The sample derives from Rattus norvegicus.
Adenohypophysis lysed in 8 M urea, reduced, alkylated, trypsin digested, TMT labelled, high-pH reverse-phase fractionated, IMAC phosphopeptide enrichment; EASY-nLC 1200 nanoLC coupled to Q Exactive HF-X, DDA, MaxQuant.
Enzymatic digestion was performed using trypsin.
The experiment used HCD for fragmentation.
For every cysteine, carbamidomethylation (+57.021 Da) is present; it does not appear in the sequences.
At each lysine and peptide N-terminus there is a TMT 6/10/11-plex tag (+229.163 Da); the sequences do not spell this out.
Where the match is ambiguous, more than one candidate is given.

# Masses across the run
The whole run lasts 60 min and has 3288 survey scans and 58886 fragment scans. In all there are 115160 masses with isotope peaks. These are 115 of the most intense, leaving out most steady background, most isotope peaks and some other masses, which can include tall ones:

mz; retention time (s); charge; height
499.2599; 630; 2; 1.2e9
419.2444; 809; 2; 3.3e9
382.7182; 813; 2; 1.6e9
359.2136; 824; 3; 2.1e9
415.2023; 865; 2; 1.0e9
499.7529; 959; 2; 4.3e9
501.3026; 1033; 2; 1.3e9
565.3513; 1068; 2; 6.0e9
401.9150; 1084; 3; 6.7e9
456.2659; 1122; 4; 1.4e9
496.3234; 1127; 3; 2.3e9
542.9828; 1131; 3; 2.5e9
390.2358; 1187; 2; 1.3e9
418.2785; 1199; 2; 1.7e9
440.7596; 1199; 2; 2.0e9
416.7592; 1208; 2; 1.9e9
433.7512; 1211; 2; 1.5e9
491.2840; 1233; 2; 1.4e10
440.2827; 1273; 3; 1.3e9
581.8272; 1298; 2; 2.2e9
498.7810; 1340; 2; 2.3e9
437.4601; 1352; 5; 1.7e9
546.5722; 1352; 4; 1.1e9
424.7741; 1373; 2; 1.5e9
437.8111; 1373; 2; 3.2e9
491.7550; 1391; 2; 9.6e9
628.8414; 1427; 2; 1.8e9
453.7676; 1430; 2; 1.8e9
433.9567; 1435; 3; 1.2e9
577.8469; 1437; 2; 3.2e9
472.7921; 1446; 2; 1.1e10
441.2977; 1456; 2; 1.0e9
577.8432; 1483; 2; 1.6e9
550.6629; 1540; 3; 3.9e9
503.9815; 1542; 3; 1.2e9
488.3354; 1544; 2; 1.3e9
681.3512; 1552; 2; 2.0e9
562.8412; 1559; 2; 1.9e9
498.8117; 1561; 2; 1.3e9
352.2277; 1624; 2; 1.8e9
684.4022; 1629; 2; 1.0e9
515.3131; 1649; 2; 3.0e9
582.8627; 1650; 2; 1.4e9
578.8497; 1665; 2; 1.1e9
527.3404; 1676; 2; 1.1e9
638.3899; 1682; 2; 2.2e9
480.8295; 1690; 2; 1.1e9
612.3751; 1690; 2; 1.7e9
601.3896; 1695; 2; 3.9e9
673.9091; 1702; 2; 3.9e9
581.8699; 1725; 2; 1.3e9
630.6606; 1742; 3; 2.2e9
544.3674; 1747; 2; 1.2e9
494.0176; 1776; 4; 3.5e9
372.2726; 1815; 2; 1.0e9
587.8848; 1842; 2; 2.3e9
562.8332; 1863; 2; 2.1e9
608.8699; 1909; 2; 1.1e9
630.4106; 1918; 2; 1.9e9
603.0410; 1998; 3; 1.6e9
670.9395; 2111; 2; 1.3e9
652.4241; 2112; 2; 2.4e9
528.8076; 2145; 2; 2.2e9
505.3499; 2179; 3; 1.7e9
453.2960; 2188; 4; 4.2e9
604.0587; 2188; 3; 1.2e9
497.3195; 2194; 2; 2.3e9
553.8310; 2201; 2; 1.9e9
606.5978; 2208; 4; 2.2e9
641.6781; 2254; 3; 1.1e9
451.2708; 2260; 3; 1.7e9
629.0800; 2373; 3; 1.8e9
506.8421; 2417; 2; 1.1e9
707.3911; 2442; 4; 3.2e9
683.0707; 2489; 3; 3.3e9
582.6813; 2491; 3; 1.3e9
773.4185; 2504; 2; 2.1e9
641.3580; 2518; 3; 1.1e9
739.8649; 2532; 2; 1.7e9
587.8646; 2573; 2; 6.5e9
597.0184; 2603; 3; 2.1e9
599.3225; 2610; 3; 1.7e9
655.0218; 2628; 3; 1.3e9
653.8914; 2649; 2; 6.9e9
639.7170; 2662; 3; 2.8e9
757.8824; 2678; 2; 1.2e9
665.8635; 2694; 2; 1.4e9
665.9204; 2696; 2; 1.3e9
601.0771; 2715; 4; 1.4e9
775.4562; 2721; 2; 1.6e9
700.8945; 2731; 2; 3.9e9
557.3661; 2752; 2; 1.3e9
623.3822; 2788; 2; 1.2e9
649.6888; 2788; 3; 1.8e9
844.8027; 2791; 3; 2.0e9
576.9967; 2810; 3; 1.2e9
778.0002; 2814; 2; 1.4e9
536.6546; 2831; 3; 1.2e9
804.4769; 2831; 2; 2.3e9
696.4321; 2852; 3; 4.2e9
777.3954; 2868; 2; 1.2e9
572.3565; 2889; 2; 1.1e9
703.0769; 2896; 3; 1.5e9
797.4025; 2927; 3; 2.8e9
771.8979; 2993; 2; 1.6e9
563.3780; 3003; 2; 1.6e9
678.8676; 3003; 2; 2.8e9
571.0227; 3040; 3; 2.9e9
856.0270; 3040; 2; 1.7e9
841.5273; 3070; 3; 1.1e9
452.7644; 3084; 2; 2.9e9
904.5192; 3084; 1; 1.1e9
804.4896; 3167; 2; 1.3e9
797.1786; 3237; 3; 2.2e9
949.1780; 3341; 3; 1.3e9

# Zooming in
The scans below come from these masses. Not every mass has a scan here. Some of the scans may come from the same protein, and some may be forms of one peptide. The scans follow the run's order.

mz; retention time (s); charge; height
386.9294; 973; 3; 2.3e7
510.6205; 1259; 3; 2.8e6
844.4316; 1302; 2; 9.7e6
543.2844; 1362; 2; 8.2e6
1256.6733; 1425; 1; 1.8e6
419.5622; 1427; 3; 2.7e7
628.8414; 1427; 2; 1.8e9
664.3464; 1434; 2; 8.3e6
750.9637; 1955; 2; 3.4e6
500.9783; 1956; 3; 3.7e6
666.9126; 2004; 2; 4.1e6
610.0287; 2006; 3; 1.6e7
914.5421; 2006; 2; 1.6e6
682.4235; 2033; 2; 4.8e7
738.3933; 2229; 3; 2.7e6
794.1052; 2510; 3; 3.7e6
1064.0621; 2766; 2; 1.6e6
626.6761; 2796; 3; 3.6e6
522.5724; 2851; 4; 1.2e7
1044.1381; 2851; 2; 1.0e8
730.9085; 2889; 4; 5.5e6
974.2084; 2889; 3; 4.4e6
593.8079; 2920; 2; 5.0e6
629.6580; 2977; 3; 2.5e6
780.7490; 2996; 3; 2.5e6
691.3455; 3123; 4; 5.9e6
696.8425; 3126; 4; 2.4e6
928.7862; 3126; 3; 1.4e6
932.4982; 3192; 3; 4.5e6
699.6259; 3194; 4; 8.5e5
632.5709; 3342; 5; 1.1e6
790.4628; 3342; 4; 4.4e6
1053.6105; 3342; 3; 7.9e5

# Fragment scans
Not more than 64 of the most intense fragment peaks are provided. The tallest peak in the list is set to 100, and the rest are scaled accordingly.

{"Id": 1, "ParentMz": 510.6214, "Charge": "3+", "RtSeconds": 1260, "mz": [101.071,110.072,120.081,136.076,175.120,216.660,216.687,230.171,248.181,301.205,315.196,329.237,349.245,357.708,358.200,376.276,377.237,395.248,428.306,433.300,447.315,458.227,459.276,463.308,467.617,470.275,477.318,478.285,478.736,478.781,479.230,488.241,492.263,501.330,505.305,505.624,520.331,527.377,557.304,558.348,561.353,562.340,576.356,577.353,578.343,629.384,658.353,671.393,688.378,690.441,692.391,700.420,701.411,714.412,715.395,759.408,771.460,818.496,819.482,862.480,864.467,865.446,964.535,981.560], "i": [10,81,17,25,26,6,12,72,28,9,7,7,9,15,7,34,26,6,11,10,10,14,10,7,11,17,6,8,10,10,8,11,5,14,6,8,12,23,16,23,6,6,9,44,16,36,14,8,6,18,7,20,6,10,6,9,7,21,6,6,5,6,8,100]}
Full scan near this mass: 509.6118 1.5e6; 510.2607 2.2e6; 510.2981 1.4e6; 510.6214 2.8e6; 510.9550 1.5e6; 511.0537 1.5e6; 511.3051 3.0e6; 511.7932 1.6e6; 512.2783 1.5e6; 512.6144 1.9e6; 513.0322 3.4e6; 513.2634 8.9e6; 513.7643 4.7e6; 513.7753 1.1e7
Peptide candidates:
1) AASVAAATTSPTPR [confident]
Identified fragments:
175.120 → y1
230.171 → cleaved tag
301.205 → b1
459.276 → b3
470.275 → y4
557.304 → y5
558.348 → b4
629.384 → b5
658.353 → y6
700.420 → b6
759.408 → y7
771.460 → b7
Probable second peptide in the scan: VVVYQHGSGK [z=3] - y1 376.276, b2 428.306, y2 433.300, y3 520.331, b3 527.377, y4 577.353, b4 690.441, y5 714.412, b5 818.496

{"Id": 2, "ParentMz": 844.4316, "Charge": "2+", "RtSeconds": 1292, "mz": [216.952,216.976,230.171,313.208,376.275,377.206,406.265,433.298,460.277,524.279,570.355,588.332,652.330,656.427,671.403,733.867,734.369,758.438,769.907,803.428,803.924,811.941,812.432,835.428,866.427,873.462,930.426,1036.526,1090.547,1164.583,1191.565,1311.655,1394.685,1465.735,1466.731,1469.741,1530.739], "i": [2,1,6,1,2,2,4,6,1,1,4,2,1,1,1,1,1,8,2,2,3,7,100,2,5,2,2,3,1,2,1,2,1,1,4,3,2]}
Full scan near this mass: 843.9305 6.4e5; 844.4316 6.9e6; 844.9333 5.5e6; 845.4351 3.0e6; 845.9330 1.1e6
Peptide candidates:
1) M[+15.9949]FQYDSTHGK [confident]
Identified fragments:
230.171 → cleaved tag
376.275 → y1
377.206 → b1
433.298 → y2
460.277 → b2-CH4SO
524.279 → b2
570.355 → y3
588.332 → b3-CH4SO
652.330 → b3
671.403 → y4
758.438 → y5
812.432 → precursor-CH4SO^2
835.428 → precursor-H2O^2
866.427 → b5-CH4SO
873.462 → y6
930.426 → b5
1036.526 → y7
1164.583 → y8
1191.565 → b8-CH4SO
1311.655 → y9

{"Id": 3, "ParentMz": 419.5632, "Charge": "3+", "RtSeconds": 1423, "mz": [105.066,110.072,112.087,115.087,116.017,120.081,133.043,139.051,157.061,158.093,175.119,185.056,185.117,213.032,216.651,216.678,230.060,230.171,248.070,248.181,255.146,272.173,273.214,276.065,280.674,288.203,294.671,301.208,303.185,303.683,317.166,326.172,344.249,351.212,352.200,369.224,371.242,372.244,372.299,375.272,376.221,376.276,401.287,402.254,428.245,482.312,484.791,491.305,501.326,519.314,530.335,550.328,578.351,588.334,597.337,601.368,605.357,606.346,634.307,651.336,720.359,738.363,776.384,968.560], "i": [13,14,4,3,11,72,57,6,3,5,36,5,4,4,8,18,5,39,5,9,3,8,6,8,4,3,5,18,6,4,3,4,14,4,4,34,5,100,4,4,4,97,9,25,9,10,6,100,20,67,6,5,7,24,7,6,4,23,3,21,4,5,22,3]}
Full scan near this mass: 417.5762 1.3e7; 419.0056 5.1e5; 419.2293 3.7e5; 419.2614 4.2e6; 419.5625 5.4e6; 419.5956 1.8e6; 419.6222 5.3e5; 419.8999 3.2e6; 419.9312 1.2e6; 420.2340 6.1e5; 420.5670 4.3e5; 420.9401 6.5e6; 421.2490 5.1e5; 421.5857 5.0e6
Peptide candidates:
1) AAFSCDK [confident]
Identified fragments:
120.081 → immonium F
133.043 → immonium C(cam)
230.060 → SC-H2O internal
230.171 → cleaved tag
248.070 → SC internal
273.214 → a1
276.065 → CD internal
301.208 → b1
317.166 → y3-H2O^2
326.172 → y3^2
344.249 → a2
372.244 → b2
376.276 → y1
491.305 → y2
519.314 → b3
578.351 → a4
588.334 → b4-H2O
606.346 → b4
634.307 → y3-NH3
651.336 → y3
720.359 → y4-H2O
738.363 → y4
Probable second peptide in the scan: TAVCDIPPR [z=3] - y1 175.119, y2 272.173, y3 369.224, b2 402.254, y4 482.312, b3 501.326, y5 597.337, b5 776.384

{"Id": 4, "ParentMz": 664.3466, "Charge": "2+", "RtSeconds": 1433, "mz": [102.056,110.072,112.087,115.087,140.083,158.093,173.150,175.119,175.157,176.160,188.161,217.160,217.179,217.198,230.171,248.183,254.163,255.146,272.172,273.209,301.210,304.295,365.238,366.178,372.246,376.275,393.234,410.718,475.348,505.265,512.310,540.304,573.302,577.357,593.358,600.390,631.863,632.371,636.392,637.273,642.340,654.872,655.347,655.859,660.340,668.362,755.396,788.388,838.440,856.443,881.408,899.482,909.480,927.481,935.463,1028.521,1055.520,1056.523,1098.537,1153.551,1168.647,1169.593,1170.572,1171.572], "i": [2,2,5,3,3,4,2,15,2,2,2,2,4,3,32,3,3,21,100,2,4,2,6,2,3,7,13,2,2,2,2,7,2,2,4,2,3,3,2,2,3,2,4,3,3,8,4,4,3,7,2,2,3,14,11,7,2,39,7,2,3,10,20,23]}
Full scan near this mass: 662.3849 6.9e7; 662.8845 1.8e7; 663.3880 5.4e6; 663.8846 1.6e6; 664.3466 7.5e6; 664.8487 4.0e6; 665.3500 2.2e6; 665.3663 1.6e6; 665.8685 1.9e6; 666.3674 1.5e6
Peptide candidates:
1) YFQSTAEPR [confident]
Identified fragments:
102.056 → immonium E
112.087 → immonium R-NH3
158.093 → y1-NH3
175.119 → y1
230.171 → cleaved tag
254.163 → y2-H2O
255.146 → y2-NH3
272.172 → y2
365.238 → a1
393.234 → b1
512.310 → a2
540.304 → b2
573.302 → y5
655.347 → precursor-H2O^2
660.340 → y6
668.362 → b3
755.396 → b4
788.388 → y7
838.440 → b5-H2O
856.443 → b5
899.482 → a6
927.481 → b6
935.463 → y8
1056.523 → b7

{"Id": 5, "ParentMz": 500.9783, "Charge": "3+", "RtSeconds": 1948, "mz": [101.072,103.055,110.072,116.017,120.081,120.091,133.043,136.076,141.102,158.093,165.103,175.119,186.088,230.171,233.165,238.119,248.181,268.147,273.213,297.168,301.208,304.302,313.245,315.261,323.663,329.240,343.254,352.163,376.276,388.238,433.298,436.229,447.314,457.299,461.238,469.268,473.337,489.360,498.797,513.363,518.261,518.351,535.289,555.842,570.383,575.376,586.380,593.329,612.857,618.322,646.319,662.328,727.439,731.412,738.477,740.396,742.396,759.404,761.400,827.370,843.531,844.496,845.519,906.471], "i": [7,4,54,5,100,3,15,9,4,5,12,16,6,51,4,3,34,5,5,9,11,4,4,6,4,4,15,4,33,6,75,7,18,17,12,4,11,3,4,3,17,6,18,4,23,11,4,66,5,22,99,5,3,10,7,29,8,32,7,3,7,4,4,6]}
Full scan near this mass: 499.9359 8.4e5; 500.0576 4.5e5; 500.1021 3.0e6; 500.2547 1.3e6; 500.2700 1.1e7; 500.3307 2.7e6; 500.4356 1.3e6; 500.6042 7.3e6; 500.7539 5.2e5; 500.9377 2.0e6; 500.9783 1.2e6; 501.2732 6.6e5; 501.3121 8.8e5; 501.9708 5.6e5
Peptide candidates:
1) NIIPASTGAAK [fairly confident]
Identified fragments:
230.171 → cleaved tag
376.276 → y1
447.314 → y2
457.299 → b2
518.351 → y3
570.383 → b3
575.376 → y4
738.477 → b5
Probable second peptide in the scan: ACGQIFCGK [z=3] - y2 433.298, b2 461.238, b3 518.261, y3 593.329, b4 646.319, y4 740.396, b5 759.404, b6 906.471

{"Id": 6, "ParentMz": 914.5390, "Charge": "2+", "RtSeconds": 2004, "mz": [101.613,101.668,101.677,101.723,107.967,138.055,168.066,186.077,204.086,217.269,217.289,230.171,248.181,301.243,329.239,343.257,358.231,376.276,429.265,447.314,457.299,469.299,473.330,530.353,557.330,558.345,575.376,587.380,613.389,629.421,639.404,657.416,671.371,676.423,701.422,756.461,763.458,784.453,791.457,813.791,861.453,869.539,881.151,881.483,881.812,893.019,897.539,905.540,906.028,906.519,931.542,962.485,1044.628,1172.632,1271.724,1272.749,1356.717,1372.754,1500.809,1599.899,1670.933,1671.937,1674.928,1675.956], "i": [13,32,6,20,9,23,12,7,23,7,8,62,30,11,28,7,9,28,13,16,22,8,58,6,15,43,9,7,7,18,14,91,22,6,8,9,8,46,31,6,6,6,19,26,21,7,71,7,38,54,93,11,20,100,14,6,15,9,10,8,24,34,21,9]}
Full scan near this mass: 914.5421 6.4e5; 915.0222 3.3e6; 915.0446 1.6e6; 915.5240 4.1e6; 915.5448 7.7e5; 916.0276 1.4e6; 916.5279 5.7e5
Relative to scan 5, the neutral mass is about 327.15 Da heavier. Recurring here: scan 5's y1, y2 and y4. Shifted by that mass: scan 5's b2 to 784.453 (b6 here), b3 to 897.539 (b7 here).
Peptide candidates:
1) GAAQNIIPASTGAAK [confident]
Identified fragments:
230.171 → cleaved tag
358.231 → b2
376.276 → y1
429.265 → b3
447.314 → y2
557.330 → b4
558.345 → y4-NH3
575.376 → y4
671.371 → b5
676.423 → y5
756.461 → a6
763.458 → y6
784.453 → b6
869.539 → a7
897.539 → b7
905.540 → precursor-H2O^2
906.028 → precursor-NH3^2
931.542 → y8
1044.628 → y9
Probable second peptide in the scan: VQTVPLTCNNPK [z=2] - b2 457.299, y2 473.330, b4 657.416, y4 701.422, y5 861.453, y8 1172.632, b10 1356.717, y10 1372.754, y11 1500.809

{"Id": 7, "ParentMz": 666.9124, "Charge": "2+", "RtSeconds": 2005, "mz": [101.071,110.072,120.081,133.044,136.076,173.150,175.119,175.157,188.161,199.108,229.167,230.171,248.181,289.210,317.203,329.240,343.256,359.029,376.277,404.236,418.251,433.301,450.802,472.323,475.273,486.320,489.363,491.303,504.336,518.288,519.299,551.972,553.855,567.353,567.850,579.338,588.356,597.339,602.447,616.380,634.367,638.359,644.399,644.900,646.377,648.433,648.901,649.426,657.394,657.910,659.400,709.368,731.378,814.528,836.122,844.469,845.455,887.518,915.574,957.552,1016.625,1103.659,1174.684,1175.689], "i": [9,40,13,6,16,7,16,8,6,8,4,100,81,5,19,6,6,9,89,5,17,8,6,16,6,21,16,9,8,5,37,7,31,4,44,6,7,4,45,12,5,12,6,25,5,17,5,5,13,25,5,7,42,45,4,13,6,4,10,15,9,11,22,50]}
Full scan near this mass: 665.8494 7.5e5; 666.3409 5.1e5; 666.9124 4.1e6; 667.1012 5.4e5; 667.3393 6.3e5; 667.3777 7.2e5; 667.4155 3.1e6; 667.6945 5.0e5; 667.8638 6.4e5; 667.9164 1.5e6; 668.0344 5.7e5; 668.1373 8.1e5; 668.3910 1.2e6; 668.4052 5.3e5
Peptide candidates:
1) STTPDLIK [confident]
Identified fragments:
230.171 → cleaved tag
289.210 → a1
317.203 → b1
376.277 → y1
418.251 → b2
489.363 → y2
491.303 → a3
519.299 → b3
602.447 → y3
657.910 → precursor-H2O^2
731.378 → b5
814.528 → y5
844.469 → b6
915.574 → y6
957.552 → b7
1016.625 → y7

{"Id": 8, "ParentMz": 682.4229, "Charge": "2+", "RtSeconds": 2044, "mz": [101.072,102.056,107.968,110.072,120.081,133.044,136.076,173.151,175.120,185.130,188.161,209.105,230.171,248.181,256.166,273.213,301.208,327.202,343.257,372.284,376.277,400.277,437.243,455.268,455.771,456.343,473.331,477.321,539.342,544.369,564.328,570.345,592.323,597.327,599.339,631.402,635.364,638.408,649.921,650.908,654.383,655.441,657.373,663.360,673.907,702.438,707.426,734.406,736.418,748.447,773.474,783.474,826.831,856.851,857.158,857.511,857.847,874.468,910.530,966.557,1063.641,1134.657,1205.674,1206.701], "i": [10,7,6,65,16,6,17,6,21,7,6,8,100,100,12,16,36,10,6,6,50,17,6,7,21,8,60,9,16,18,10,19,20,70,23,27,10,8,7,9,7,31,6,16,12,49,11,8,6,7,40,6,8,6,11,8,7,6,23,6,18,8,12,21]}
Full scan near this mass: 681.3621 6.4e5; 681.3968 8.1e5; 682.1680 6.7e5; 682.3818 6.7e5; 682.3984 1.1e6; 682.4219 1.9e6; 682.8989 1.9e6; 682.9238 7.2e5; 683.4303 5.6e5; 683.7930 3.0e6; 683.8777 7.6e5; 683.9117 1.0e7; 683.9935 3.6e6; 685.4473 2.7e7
Peptide candidates:
1) APTNIVYK [tentative]
Identified fragments:
136.076 → immonium Y
230.171 → cleaved tag
273.213 → a1
301.208 → b1
376.277 → y1
539.342 → y2
638.408 → y3
673.907 → precursor-NH3^2
1063.641 → y7

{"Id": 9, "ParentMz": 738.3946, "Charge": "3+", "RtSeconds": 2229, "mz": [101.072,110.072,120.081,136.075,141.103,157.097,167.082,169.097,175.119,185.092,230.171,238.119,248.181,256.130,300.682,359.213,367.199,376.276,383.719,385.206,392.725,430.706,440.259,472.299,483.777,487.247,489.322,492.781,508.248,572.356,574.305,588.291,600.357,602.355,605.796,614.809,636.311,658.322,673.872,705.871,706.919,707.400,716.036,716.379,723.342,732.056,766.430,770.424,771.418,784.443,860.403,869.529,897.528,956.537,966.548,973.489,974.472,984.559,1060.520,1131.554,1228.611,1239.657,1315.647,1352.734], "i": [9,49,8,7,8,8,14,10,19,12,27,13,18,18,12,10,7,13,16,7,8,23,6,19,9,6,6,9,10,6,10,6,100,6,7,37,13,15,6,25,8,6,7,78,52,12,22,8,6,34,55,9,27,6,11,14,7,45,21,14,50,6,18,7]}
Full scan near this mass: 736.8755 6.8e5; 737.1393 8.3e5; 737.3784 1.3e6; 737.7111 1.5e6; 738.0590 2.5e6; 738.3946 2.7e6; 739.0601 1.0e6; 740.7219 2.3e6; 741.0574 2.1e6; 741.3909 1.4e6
Peptide candidates:
1) ELQPSLSPASLHSQGFER selected as M+1 [confident]
Identified fragments:
101.072 → immonium Q
110.072 → immonium H
120.081 → immonium F
141.103 → PA-CO internal
157.097 → PS-CO internal
167.082 → PS-H2O internal
169.097 → PA internal
175.119 → y1
185.092 → PS internal
230.171 → cleaved tag
238.119 → SPA-H2O internal
256.130 → SPA internal
359.213 → b1
385.206 → PSLS internal
430.706 → y7^2
472.299 → b2
487.247 → y8^2
508.248 → y4
600.357 → b3
614.809 → y11^2
636.311 → y5
658.322 → y12^2
723.342 → y6
732.056 → precursor-H2O^3
766.430 → b5-H2O
784.443 → b5
860.403 → y7
869.529 → a6
897.528 → b6
966.548 → b7-H2O
973.489 → y8
984.559 → b7
1060.520 → y9
1131.554 → y10
1228.611 → y11
1315.647 → y12

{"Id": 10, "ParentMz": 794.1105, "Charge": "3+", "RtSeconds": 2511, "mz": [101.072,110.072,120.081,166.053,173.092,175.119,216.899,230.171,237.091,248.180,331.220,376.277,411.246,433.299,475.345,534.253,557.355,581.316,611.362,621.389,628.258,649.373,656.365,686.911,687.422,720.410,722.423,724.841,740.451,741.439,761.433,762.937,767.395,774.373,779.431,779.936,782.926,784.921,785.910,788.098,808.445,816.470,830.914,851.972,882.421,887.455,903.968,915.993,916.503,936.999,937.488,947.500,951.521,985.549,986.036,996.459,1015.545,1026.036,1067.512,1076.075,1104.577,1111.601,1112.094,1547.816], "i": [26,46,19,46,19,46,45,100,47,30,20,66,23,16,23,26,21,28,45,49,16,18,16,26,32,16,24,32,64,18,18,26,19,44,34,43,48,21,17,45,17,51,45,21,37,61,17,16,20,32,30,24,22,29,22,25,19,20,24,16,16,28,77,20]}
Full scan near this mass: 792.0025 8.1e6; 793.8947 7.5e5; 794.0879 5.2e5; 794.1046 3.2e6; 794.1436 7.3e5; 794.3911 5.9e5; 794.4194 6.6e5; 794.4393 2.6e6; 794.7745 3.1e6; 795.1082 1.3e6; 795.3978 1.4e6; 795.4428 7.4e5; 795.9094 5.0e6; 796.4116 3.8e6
Peptide candidates:
1) TATALEMPDRENTFVVK [fairly confident]
Identified fragments:
120.081 → immonium F
230.171 → cleaved tag
331.220 → b1
376.277 → y1
475.345 → y2
611.362 → y8^2
687.422 → b5
782.926 → y11^2
788.098 → precursor-H2O^3
816.470 → b6
903.968 → y13^2
947.500 → b7
1547.816 → y11-NH3

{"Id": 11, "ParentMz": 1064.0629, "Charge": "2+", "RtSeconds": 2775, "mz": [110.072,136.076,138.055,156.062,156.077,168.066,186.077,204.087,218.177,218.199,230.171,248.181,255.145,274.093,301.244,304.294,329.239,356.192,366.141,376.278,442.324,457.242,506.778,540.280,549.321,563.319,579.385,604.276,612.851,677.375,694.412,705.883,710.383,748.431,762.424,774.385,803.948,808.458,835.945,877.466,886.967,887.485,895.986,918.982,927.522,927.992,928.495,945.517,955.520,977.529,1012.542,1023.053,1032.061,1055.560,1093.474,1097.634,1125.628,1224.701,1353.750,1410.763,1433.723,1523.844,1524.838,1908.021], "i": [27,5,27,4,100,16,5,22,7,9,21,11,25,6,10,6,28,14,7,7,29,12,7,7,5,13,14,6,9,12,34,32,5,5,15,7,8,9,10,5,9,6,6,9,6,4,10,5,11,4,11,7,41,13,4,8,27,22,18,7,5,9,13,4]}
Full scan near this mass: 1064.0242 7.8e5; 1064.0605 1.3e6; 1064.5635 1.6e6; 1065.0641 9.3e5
Peptide candidates:
1) VIHDNFGIVEGLM[+15.9949]TTVH [confident]
Identified fragments:
110.072 → immonium H
156.077 → y1
230.171 → cleaved tag
255.145 → y2
301.244 → a1
329.239 → b1
356.192 → y3
442.324 → b2
457.242 → y4
540.280 → y5-CH4SO
563.319 → b8^2
579.385 → b3
604.276 → y5
612.851 → b9^2
677.375 → b10^2
694.412 → b4
705.883 → b11^2
710.383 → y7-CH4SO
762.424 → b12^2
774.385 → y7
808.458 → b5
835.945 → b13^2
877.466 → b14-H2O^2
927.522 → a6
927.992 → b15-H2O^2
955.520 → b6
977.529 → b16-H2O^2
1012.542 → b7
1032.061 → precursor-CH4SO^2
1055.560 → precursor-NH3^2
1097.634 → a8
1125.628 → b8
1224.701 → b9
1353.750 → b10
1410.763 → b11
1433.723 → y13
1523.844 → b12
1524.838 → b12+i

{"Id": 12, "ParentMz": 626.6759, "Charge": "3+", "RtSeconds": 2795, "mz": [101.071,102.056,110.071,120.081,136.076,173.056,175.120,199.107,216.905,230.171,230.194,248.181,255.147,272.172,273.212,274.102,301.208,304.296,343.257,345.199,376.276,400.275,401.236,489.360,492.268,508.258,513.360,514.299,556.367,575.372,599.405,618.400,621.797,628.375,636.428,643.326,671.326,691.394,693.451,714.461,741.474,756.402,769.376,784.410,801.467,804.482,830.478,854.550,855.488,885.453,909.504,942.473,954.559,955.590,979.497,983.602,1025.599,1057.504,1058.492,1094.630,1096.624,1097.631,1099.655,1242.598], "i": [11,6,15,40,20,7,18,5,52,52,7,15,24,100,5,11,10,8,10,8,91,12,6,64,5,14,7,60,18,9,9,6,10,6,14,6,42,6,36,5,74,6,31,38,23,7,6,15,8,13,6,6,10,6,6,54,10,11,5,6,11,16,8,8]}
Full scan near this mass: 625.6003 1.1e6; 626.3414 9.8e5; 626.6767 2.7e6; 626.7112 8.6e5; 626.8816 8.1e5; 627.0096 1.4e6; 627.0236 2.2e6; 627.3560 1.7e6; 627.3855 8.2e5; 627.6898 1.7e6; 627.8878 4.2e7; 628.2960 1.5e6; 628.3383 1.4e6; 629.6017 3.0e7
Peptide candidates:
1) DYYLTGDQGFLK [confident]
Identified fragments:
101.071 → immonium Q
120.081 → immonium F
136.076 → immonium Y
230.171 → cleaved tag
274.102 → TGD internal
345.199 → b1
376.276 → y1
489.360 → y2
508.258 → b2
636.428 → y3
643.326 → a3
671.326 → b3
693.451 → y4
784.410 → b4
804.482 → y5-NH3
885.453 → b5
942.473 → b6
1057.504 → b7
1242.598 → b9

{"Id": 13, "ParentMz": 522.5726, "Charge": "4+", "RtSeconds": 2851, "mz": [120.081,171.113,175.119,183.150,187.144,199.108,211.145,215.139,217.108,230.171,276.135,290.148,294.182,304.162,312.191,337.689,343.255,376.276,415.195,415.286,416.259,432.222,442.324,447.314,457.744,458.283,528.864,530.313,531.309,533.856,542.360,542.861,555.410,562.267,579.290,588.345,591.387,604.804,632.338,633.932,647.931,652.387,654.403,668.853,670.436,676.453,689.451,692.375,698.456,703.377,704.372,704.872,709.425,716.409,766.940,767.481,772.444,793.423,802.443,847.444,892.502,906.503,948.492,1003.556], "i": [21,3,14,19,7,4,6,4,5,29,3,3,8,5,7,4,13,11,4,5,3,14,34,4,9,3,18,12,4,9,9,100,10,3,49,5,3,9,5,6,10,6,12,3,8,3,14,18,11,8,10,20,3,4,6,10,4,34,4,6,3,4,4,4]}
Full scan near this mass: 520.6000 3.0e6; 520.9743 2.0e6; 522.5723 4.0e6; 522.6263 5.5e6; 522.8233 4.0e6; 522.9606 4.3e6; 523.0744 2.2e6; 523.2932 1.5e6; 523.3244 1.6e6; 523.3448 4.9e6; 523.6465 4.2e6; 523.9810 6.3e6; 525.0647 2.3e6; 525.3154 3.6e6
Peptide candidates:
1) LVIN[+0.9840]GKPITIFQER [confident]
Identified fragments:
120.081 → immonium F
175.119 → y1
183.150 → PI-CO internal
187.144 → IT-CO internal
211.145 → PI internal
215.139 → IT internal
230.171 → cleaved tag
276.135 → FQ internal
290.148 → y4^2
294.182 → PIT-H2O internal
304.162 → y2
312.191 → PIT internal
337.689 → y5-H2O^2
343.255 → b1
415.195 → y3-NH3
415.286 → GK internal
432.222 → y3
442.324 → b2
530.313 → N[+0.9840]GK internal
533.856 → b6-H2O^2
542.861 → b6^2
555.410 → b3
562.267 → y4-NH3
579.290 → y4
591.387 → b7^2
647.931 → b8^2
670.436 → b4
689.451 → b9-H2O^2
692.375 → y5
698.456 → b9^2
709.425 → y10^2
766.940 → y11^2
793.423 → y6
906.503 → y7
1003.556 → y8

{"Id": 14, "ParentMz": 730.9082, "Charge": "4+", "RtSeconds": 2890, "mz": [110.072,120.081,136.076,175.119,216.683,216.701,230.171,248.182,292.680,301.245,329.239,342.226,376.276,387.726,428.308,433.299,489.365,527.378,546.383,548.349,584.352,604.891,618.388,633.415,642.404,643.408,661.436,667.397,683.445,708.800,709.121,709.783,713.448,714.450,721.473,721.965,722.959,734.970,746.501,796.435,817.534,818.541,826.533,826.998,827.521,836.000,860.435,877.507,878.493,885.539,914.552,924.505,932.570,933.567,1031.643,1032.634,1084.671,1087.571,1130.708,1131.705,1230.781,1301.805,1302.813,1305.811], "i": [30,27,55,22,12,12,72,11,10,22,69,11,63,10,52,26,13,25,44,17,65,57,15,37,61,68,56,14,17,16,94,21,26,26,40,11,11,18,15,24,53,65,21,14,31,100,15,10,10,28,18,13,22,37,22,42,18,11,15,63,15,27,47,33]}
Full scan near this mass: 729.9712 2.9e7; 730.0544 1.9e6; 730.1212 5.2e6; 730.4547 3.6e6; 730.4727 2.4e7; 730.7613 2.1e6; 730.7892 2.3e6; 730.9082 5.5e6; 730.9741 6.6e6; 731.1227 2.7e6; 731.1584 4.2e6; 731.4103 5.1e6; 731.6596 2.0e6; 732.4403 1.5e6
Peptide candidates:
1) LKPNPSLLFSDVYQEM[+15.9949]PAQLR [fairly confident]
Identified fragments:
120.081 → immonium F
136.076 → immonium Y
175.119 → y1
230.171 → cleaved tag
292.680 → y5^2
548.349 → b6^2
584.352 → y5
604.891 → b7^2
661.436 → b8^2
734.970 → b9^2
796.435 → y7-CH4SO
826.998 → b11-H2O^2
836.000 → b11^2
860.435 → y7
885.539 → b12^2
Probable second peptide in the scan: VVVDALSGLK [z=2] - y1 376.276, b2 428.308, y2 489.365, b3 527.378, y3 546.383, y4 633.415, b4 642.404, y5 746.501, y6 817.534, y7 932.570, y9 1130.708

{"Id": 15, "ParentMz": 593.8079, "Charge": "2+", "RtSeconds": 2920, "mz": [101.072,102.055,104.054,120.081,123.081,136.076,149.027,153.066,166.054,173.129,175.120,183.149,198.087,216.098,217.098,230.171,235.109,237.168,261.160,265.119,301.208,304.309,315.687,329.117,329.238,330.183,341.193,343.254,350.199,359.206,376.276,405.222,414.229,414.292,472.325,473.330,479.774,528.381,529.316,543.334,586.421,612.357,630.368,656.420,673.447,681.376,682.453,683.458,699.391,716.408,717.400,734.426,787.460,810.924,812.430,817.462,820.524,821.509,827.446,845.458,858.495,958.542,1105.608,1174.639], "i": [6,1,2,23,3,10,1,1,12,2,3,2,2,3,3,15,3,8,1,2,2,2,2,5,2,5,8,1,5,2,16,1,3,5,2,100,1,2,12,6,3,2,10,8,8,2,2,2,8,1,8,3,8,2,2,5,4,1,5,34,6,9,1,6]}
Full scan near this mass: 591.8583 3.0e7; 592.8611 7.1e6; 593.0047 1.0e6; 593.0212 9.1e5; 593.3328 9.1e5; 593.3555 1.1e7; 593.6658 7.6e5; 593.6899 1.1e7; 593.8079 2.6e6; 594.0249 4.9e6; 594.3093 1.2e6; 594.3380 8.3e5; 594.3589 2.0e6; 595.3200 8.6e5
Peptide candidates:
1) VVDLMAYM[+15.9949] [fairly confident]
Identified fragments:
102.055 → y1-CH4SO
104.054 → immonium M
136.076 → immonium Y
166.054 → y1
230.171 → cleaved tag
265.119 → y2-CH4SO
329.117 → y2
329.238 → b1
543.334 → b3
656.420 → b4
787.460 → b5
858.495 → b6

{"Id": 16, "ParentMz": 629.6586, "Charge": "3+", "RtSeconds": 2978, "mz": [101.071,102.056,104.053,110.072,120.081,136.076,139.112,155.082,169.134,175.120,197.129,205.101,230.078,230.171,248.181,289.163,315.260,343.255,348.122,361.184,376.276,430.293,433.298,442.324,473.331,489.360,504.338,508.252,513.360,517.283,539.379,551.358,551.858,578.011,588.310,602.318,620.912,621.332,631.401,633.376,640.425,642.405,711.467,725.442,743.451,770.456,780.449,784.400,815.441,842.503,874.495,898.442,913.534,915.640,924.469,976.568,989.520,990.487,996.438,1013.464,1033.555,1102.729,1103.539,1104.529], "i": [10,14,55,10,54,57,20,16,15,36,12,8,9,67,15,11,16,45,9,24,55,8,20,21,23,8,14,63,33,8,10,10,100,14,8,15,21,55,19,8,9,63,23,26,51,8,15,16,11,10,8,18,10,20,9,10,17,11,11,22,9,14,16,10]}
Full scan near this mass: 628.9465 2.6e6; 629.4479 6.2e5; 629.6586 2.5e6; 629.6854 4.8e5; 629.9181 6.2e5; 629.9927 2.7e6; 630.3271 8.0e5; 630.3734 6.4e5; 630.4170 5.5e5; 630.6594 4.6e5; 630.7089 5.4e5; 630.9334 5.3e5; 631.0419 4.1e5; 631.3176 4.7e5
Peptide candidates:
1) IVAETMDNYLFGER [confident]
Identified fragments:
102.056 → immonium E
104.053 → immonium M
120.081 → immonium F
136.076 → immonium Y
175.120 → y1
230.078 → DN internal
230.171 → cleaved tag
315.260 → a1
343.255 → b1
348.122 → TMD internal
361.184 → y3
442.324 → b2
508.252 → y4
513.360 → b3
621.332 → y5
642.405 → b4
725.442 → b5-H2O
743.451 → b5
784.400 → y6
874.495 → b6
898.442 → y7
989.520 → b7
996.438 → y8-NH3
1013.464 → y8

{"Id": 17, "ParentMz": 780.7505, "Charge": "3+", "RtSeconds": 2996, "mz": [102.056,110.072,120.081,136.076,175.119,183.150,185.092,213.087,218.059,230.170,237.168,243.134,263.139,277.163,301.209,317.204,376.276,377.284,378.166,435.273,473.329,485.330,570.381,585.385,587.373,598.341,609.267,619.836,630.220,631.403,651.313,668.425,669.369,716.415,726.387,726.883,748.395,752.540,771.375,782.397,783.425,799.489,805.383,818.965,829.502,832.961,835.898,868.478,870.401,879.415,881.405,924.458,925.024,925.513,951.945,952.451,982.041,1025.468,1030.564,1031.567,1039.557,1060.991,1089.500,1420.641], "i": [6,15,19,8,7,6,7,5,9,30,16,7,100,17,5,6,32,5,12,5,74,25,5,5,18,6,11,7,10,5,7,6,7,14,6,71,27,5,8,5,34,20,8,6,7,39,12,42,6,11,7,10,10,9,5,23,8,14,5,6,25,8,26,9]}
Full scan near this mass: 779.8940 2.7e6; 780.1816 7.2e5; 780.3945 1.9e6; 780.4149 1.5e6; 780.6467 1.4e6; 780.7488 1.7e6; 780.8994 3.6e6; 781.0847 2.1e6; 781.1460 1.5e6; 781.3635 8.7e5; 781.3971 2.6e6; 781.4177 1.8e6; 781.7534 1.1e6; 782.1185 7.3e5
Peptide candidates:
1) AAFSCDKVDIVAINDPF [confident]
Identified fragments:
120.081 → immonium F
230.170 → cleaved tag
263.139 → y2
301.209 → b1
378.166 → y3
619.836 → b7^2
669.369 → b8^2
726.883 → b9^2
783.425 → b10^2
832.961 → b11^2
868.478 → b12^2
881.405 → b6
925.024 → b13^2
982.041 → b14^2
1039.557 → b15^2

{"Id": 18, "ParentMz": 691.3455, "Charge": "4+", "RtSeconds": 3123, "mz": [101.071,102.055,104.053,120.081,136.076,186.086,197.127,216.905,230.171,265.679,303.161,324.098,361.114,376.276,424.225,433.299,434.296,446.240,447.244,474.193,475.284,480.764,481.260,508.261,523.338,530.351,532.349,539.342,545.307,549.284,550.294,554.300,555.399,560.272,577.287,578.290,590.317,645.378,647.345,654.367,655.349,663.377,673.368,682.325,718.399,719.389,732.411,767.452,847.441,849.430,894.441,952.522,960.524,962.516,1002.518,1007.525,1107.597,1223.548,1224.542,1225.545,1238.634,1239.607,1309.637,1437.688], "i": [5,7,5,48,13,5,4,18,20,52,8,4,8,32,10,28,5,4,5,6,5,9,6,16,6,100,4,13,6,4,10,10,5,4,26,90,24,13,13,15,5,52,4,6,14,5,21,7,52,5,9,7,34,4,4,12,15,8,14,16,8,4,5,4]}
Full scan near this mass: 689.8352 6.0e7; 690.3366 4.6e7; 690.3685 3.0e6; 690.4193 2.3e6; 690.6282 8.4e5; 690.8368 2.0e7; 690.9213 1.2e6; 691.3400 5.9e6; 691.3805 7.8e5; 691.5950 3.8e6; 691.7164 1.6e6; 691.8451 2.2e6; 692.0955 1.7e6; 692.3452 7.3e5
Peptide candidates:
1) DYPLELFMAQCYGNVSDPGK [confident]
Identified fragments:
101.071 → immonium Q
102.055 → immonium E
104.053 → immonium M
120.081 → immonium F
136.076 → immonium Y
230.171 → cleaved tag
265.679 → y3^2
376.276 → y1
433.299 → y2
508.261 → b2
530.351 → y3
645.378 → y4
718.399 → b4
732.411 → y5
847.441 → b5
960.524 → b6
1107.597 → b7
1238.634 → b8

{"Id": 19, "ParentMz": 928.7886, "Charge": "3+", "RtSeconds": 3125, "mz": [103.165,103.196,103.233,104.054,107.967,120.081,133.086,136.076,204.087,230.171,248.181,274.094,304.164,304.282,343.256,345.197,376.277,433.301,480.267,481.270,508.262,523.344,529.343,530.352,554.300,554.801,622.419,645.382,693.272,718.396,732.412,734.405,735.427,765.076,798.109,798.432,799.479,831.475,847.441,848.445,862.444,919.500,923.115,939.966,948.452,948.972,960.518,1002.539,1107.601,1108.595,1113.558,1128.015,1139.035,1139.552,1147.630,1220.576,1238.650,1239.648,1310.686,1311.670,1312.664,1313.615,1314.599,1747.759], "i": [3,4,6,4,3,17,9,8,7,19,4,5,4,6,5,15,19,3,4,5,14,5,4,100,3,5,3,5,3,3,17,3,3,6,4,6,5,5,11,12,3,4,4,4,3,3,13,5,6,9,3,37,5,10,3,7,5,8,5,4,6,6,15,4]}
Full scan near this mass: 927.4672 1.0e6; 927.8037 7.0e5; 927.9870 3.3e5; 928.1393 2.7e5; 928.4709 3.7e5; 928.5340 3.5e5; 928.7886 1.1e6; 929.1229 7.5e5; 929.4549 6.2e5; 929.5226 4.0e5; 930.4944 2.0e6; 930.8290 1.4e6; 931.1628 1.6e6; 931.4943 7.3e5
Peptide candidates: unassigned

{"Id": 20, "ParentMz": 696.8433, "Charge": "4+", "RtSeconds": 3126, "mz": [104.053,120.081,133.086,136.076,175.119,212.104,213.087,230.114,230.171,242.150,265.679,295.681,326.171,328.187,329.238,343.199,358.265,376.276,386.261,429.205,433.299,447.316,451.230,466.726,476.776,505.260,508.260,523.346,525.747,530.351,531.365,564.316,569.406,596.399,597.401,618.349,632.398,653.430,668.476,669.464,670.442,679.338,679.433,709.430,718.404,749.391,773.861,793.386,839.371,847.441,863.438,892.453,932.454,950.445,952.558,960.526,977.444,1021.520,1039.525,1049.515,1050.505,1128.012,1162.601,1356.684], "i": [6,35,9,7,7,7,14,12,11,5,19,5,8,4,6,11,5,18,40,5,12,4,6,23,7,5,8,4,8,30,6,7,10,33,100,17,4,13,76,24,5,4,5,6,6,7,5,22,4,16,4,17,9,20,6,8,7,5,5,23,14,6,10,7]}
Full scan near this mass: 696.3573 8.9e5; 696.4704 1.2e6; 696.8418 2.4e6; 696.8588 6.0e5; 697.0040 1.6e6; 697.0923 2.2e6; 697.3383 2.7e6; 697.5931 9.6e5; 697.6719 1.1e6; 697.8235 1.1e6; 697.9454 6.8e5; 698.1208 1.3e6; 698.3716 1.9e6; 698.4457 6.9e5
Peptide candidates:
1) DYPLELFMAQCYGNVSDPGK with a sodium ion in place of a proton (+21.982 Da); the site is not settled [tentative]
Identified fragments:
104.053 → immonium M
120.081 → immonium F
136.076 → immonium Y
230.171 → cleaved tag
265.679 → y3^2
358.265 → y1-H2O
376.276 → y1
433.299 → y2
508.260 → b2
530.351 → y3
718.404 → b4
773.861 → y12^2
847.441 → b5
960.526 → b6

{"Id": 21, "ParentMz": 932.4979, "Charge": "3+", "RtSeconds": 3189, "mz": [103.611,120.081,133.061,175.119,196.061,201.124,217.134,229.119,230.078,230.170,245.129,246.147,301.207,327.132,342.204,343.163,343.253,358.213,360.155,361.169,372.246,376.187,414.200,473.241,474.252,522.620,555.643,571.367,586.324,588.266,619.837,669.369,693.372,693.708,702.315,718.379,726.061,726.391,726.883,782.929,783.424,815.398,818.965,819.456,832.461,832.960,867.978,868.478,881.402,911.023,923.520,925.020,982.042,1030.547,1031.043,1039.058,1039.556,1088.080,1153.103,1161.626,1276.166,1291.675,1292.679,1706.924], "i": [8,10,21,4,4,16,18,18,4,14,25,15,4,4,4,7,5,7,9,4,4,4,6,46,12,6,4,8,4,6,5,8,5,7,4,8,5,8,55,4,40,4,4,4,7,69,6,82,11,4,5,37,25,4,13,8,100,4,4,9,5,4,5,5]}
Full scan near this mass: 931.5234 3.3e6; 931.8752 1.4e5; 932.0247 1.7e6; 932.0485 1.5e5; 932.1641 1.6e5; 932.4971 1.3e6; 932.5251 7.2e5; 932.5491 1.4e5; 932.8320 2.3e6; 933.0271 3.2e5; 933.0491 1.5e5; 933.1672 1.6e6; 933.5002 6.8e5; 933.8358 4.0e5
Against scan 17, this peptide measures about 455.24 Da heavier. The peaks in common include that scan's b8^2, b9^2, b10^2, b11^2, b12^2, b13^2, b14^2 and b15^2. Moved by the same mass: scan 17's y2 to 718.379 (y6 here).
Peptide candidates:
1) AAFSCDKVDIVAINDPFIDLN [confident]
Identified fragments:
120.081 → immonium F
133.061 → y1
217.134 → PF-CO internal
229.119 → y2-NH3
230.078 → ND internal
230.170 → cleaved tag
245.129 → PF internal
246.147 → y2
301.207 → b1
327.132 → NDP internal
342.204 → IDL internal
343.163 → y3-H2O
358.213 → PFI internal
360.155 → DPF internal
361.169 → y3
372.246 → b2
376.187 → FID internal
414.200 → AIND internal
473.241 → DPFI internal
474.252 → y4
586.324 → PFIDL internal
619.837 → b7^2
669.369 → b8^2
718.379 → y6
726.883 → b9^2
783.424 → b10^2
815.398 → y7-H2O
832.960 → b11^2
868.478 → b12^2
881.402 → b6
925.020 → b13^2
982.042 → b14^2
1030.547 → b15-H2O^2
1031.043 → b15-NH3^2
1039.556 → b15^2
1088.080 → b16^2
1153.103 → b17-NH3^2
1161.626 → b17^2

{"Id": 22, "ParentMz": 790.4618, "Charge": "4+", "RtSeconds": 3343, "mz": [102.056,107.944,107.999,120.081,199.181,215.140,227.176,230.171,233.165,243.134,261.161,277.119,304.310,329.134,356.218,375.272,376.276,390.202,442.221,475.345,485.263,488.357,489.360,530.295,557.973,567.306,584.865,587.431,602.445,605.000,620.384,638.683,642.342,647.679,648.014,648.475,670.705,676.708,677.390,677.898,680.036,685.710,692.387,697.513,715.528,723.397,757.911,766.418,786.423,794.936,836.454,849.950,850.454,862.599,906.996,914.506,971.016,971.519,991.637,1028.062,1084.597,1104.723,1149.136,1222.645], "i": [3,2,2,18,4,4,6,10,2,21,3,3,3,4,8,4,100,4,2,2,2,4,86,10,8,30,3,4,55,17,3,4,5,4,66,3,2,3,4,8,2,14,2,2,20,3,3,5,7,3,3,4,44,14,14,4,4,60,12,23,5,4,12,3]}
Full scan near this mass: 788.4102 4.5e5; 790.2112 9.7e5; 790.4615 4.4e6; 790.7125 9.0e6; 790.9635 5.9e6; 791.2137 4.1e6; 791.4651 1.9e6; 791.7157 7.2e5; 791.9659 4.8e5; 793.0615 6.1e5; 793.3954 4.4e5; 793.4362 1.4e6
Peptide candidates:
1) KPLHYAADCGQLEILEFLLLK [confident]
Identified fragments:
102.056 → immonium E
120.081 → immonium F
199.181 → IL-CO internal
215.140 → LE-CO internal
227.176 → IL internal
230.171 → cleaved tag
233.165 → FL-CO internal
243.134 → LE internal
261.161 → FL internal
277.119 → EF internal
356.218 → LEI internal
376.276 → y1
390.202 → LEF internal
485.263 → EILE internal
489.360 → y2
567.306 → b11^3
584.865 → b6^2
587.431 → b1
602.445 → y3
605.000 → b12^3
620.384 → b7^2
648.014 → b13^3
677.898 → b8^2
685.710 → b14^3
697.513 → y4-H2O
715.528 → y4
723.397 → b15^3
757.911 → b9^2
766.418 → b16^3
786.423 → b10^2
850.454 → b11^2
862.599 → y5
906.996 → b12^2
971.519 → b13^2
991.637 → y6
1028.062 → b14^2
1084.597 → b15^2
1104.723 → y7
1222.645 → b17^2

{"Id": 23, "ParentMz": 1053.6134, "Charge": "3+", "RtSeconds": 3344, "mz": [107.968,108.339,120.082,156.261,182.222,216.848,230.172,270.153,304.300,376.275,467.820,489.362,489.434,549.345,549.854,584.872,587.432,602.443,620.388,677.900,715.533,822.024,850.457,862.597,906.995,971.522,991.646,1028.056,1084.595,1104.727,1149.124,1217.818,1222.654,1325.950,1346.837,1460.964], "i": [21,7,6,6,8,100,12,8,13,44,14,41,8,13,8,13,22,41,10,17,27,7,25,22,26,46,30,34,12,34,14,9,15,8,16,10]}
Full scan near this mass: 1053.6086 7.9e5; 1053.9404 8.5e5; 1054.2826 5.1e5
Same neutral mass as scan 22, at another charge and at about the same time. Recurring here: scan 22's b17^2, y1, y2, y3, y4, y5, y6 and y7.
Peptide candidates:
1) KPLHYAADCGQLEILEFLLLK [confident]
Identified fragments:
120.082 → immonium F
230.172 → cleaved tag
376.275 → y1
467.820 → b4^2
489.362 → y2
549.345 → b5^2
584.872 → b6^2
587.432 → b1
602.443 → y3
620.388 → b7^2
677.900 → b8^2
715.533 → y4
850.457 → b11^2
862.597 → y5
906.995 → b12^2
971.522 → b13^2
991.646 → y6
1028.056 → b14^2
1084.595 → b15^2
1104.727 → y7
1149.124 → b16^2
1217.818 → y8
1222.654 → b17^2
1346.837 → y9

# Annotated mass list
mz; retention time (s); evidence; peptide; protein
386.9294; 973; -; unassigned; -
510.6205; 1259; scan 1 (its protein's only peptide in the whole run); AASVAAATTSPTPR; Znf652 (rests on one peptide)
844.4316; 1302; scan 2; M[+15.9949]FQYDSTHGK; Gapdh
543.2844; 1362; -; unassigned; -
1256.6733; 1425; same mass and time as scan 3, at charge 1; AAFSCDK; Gapdh
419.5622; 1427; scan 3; AAFSCDK; Gapdh
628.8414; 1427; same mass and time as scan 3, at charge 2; AAFSCDK; Gapdh
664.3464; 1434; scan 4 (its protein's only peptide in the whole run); YFQSTAEPR; Nsmce1 (rests on one peptide)
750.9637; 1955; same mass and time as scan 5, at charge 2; NIIPASTGAAK; Gapdh
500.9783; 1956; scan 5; NIIPASTGAAK; Gapdh
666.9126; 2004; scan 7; STTPDLIK; Bltp1
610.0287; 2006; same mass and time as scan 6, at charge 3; GAAQNIIPASTGAAK; Gapdh
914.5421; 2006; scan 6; GAAQNIIPASTGAAK; Gapdh
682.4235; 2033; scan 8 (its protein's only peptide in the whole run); APTNIVYK (only a guess); Rpa2, if the peptide is right (rests on one peptide)
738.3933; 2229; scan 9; ELQPSLSPASLHSQGFER selected as M+1; Osbpl8
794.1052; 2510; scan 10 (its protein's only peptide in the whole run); TATALEMPDRENTFVVK; Sh2b1 (rests on one peptide)
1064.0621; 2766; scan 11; VIHDNFGIVEGLM[+15.9949]TTVH; Gapdh
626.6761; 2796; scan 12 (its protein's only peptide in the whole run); DYYLTGDQGFLK; Gba2 (rests on one peptide)
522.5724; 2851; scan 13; LVIN[+0.9840]GKPITIFQER; Gapdh
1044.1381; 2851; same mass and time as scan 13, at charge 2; LVIN[+0.9840]GKPITIFQER; Gapdh
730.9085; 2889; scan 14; LKPNPSLLFSDVYQEM[+15.9949]PAQLR; Bckdha
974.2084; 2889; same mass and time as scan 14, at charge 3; LKPNPSLLFSDVYQEM[+15.9949]PAQLR; Bckdha
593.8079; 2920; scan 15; VVDLMAYM[+15.9949]; Gapdh
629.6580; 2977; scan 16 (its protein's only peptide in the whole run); IVAETMDNYLFGER; Nifk (rests on one peptide)
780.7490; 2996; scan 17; AAFSCDKVDIVAINDPF; Gapdh
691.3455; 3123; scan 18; DYPLELFMAQCYGNVSDPGK; Bckdha
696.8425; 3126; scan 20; DYPLELFMAQCYGNVSDPGK, carrying a sodium ion in place of a proton (+21.982 Da) at an undetermined site (only a guess); Bckdha, if the peptide is right
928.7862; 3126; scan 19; unassigned; -
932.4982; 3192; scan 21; AAFSCDKVDIVAINDPFIDLN; Gapdh
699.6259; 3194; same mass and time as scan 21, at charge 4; AAFSCDKVDIVAINDPFIDLN; Gapdh
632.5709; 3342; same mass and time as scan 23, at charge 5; KPLHYAADCGQLEILEFLLLK; Mtpn
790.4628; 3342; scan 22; KPLHYAADCGQLEILEFLLLK; Mtpn
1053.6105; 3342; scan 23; KPLHYAADCGQLEILEFLLLK; Mtpn

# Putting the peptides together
- Scans 2, 3, 5, 6, 11, 13, 15, 17 and 21: 9 peptides of Glyceraldehyde-3-phosphate dehydrogenase (Gapdh, P04797). These scans cover residues 19-39, 44-53, 65-78, 161-177, 199-213 and 322-329 of its 333 residues.
- Scans 14 and 18: 2 peptides of 2-oxoisovalerate dehydrogenase subunit alpha, mitochondrial (Bckdha, P11960). These scans cover residues 164-183 and 397-417 of its 441 residues. Scan 20 may belong here too.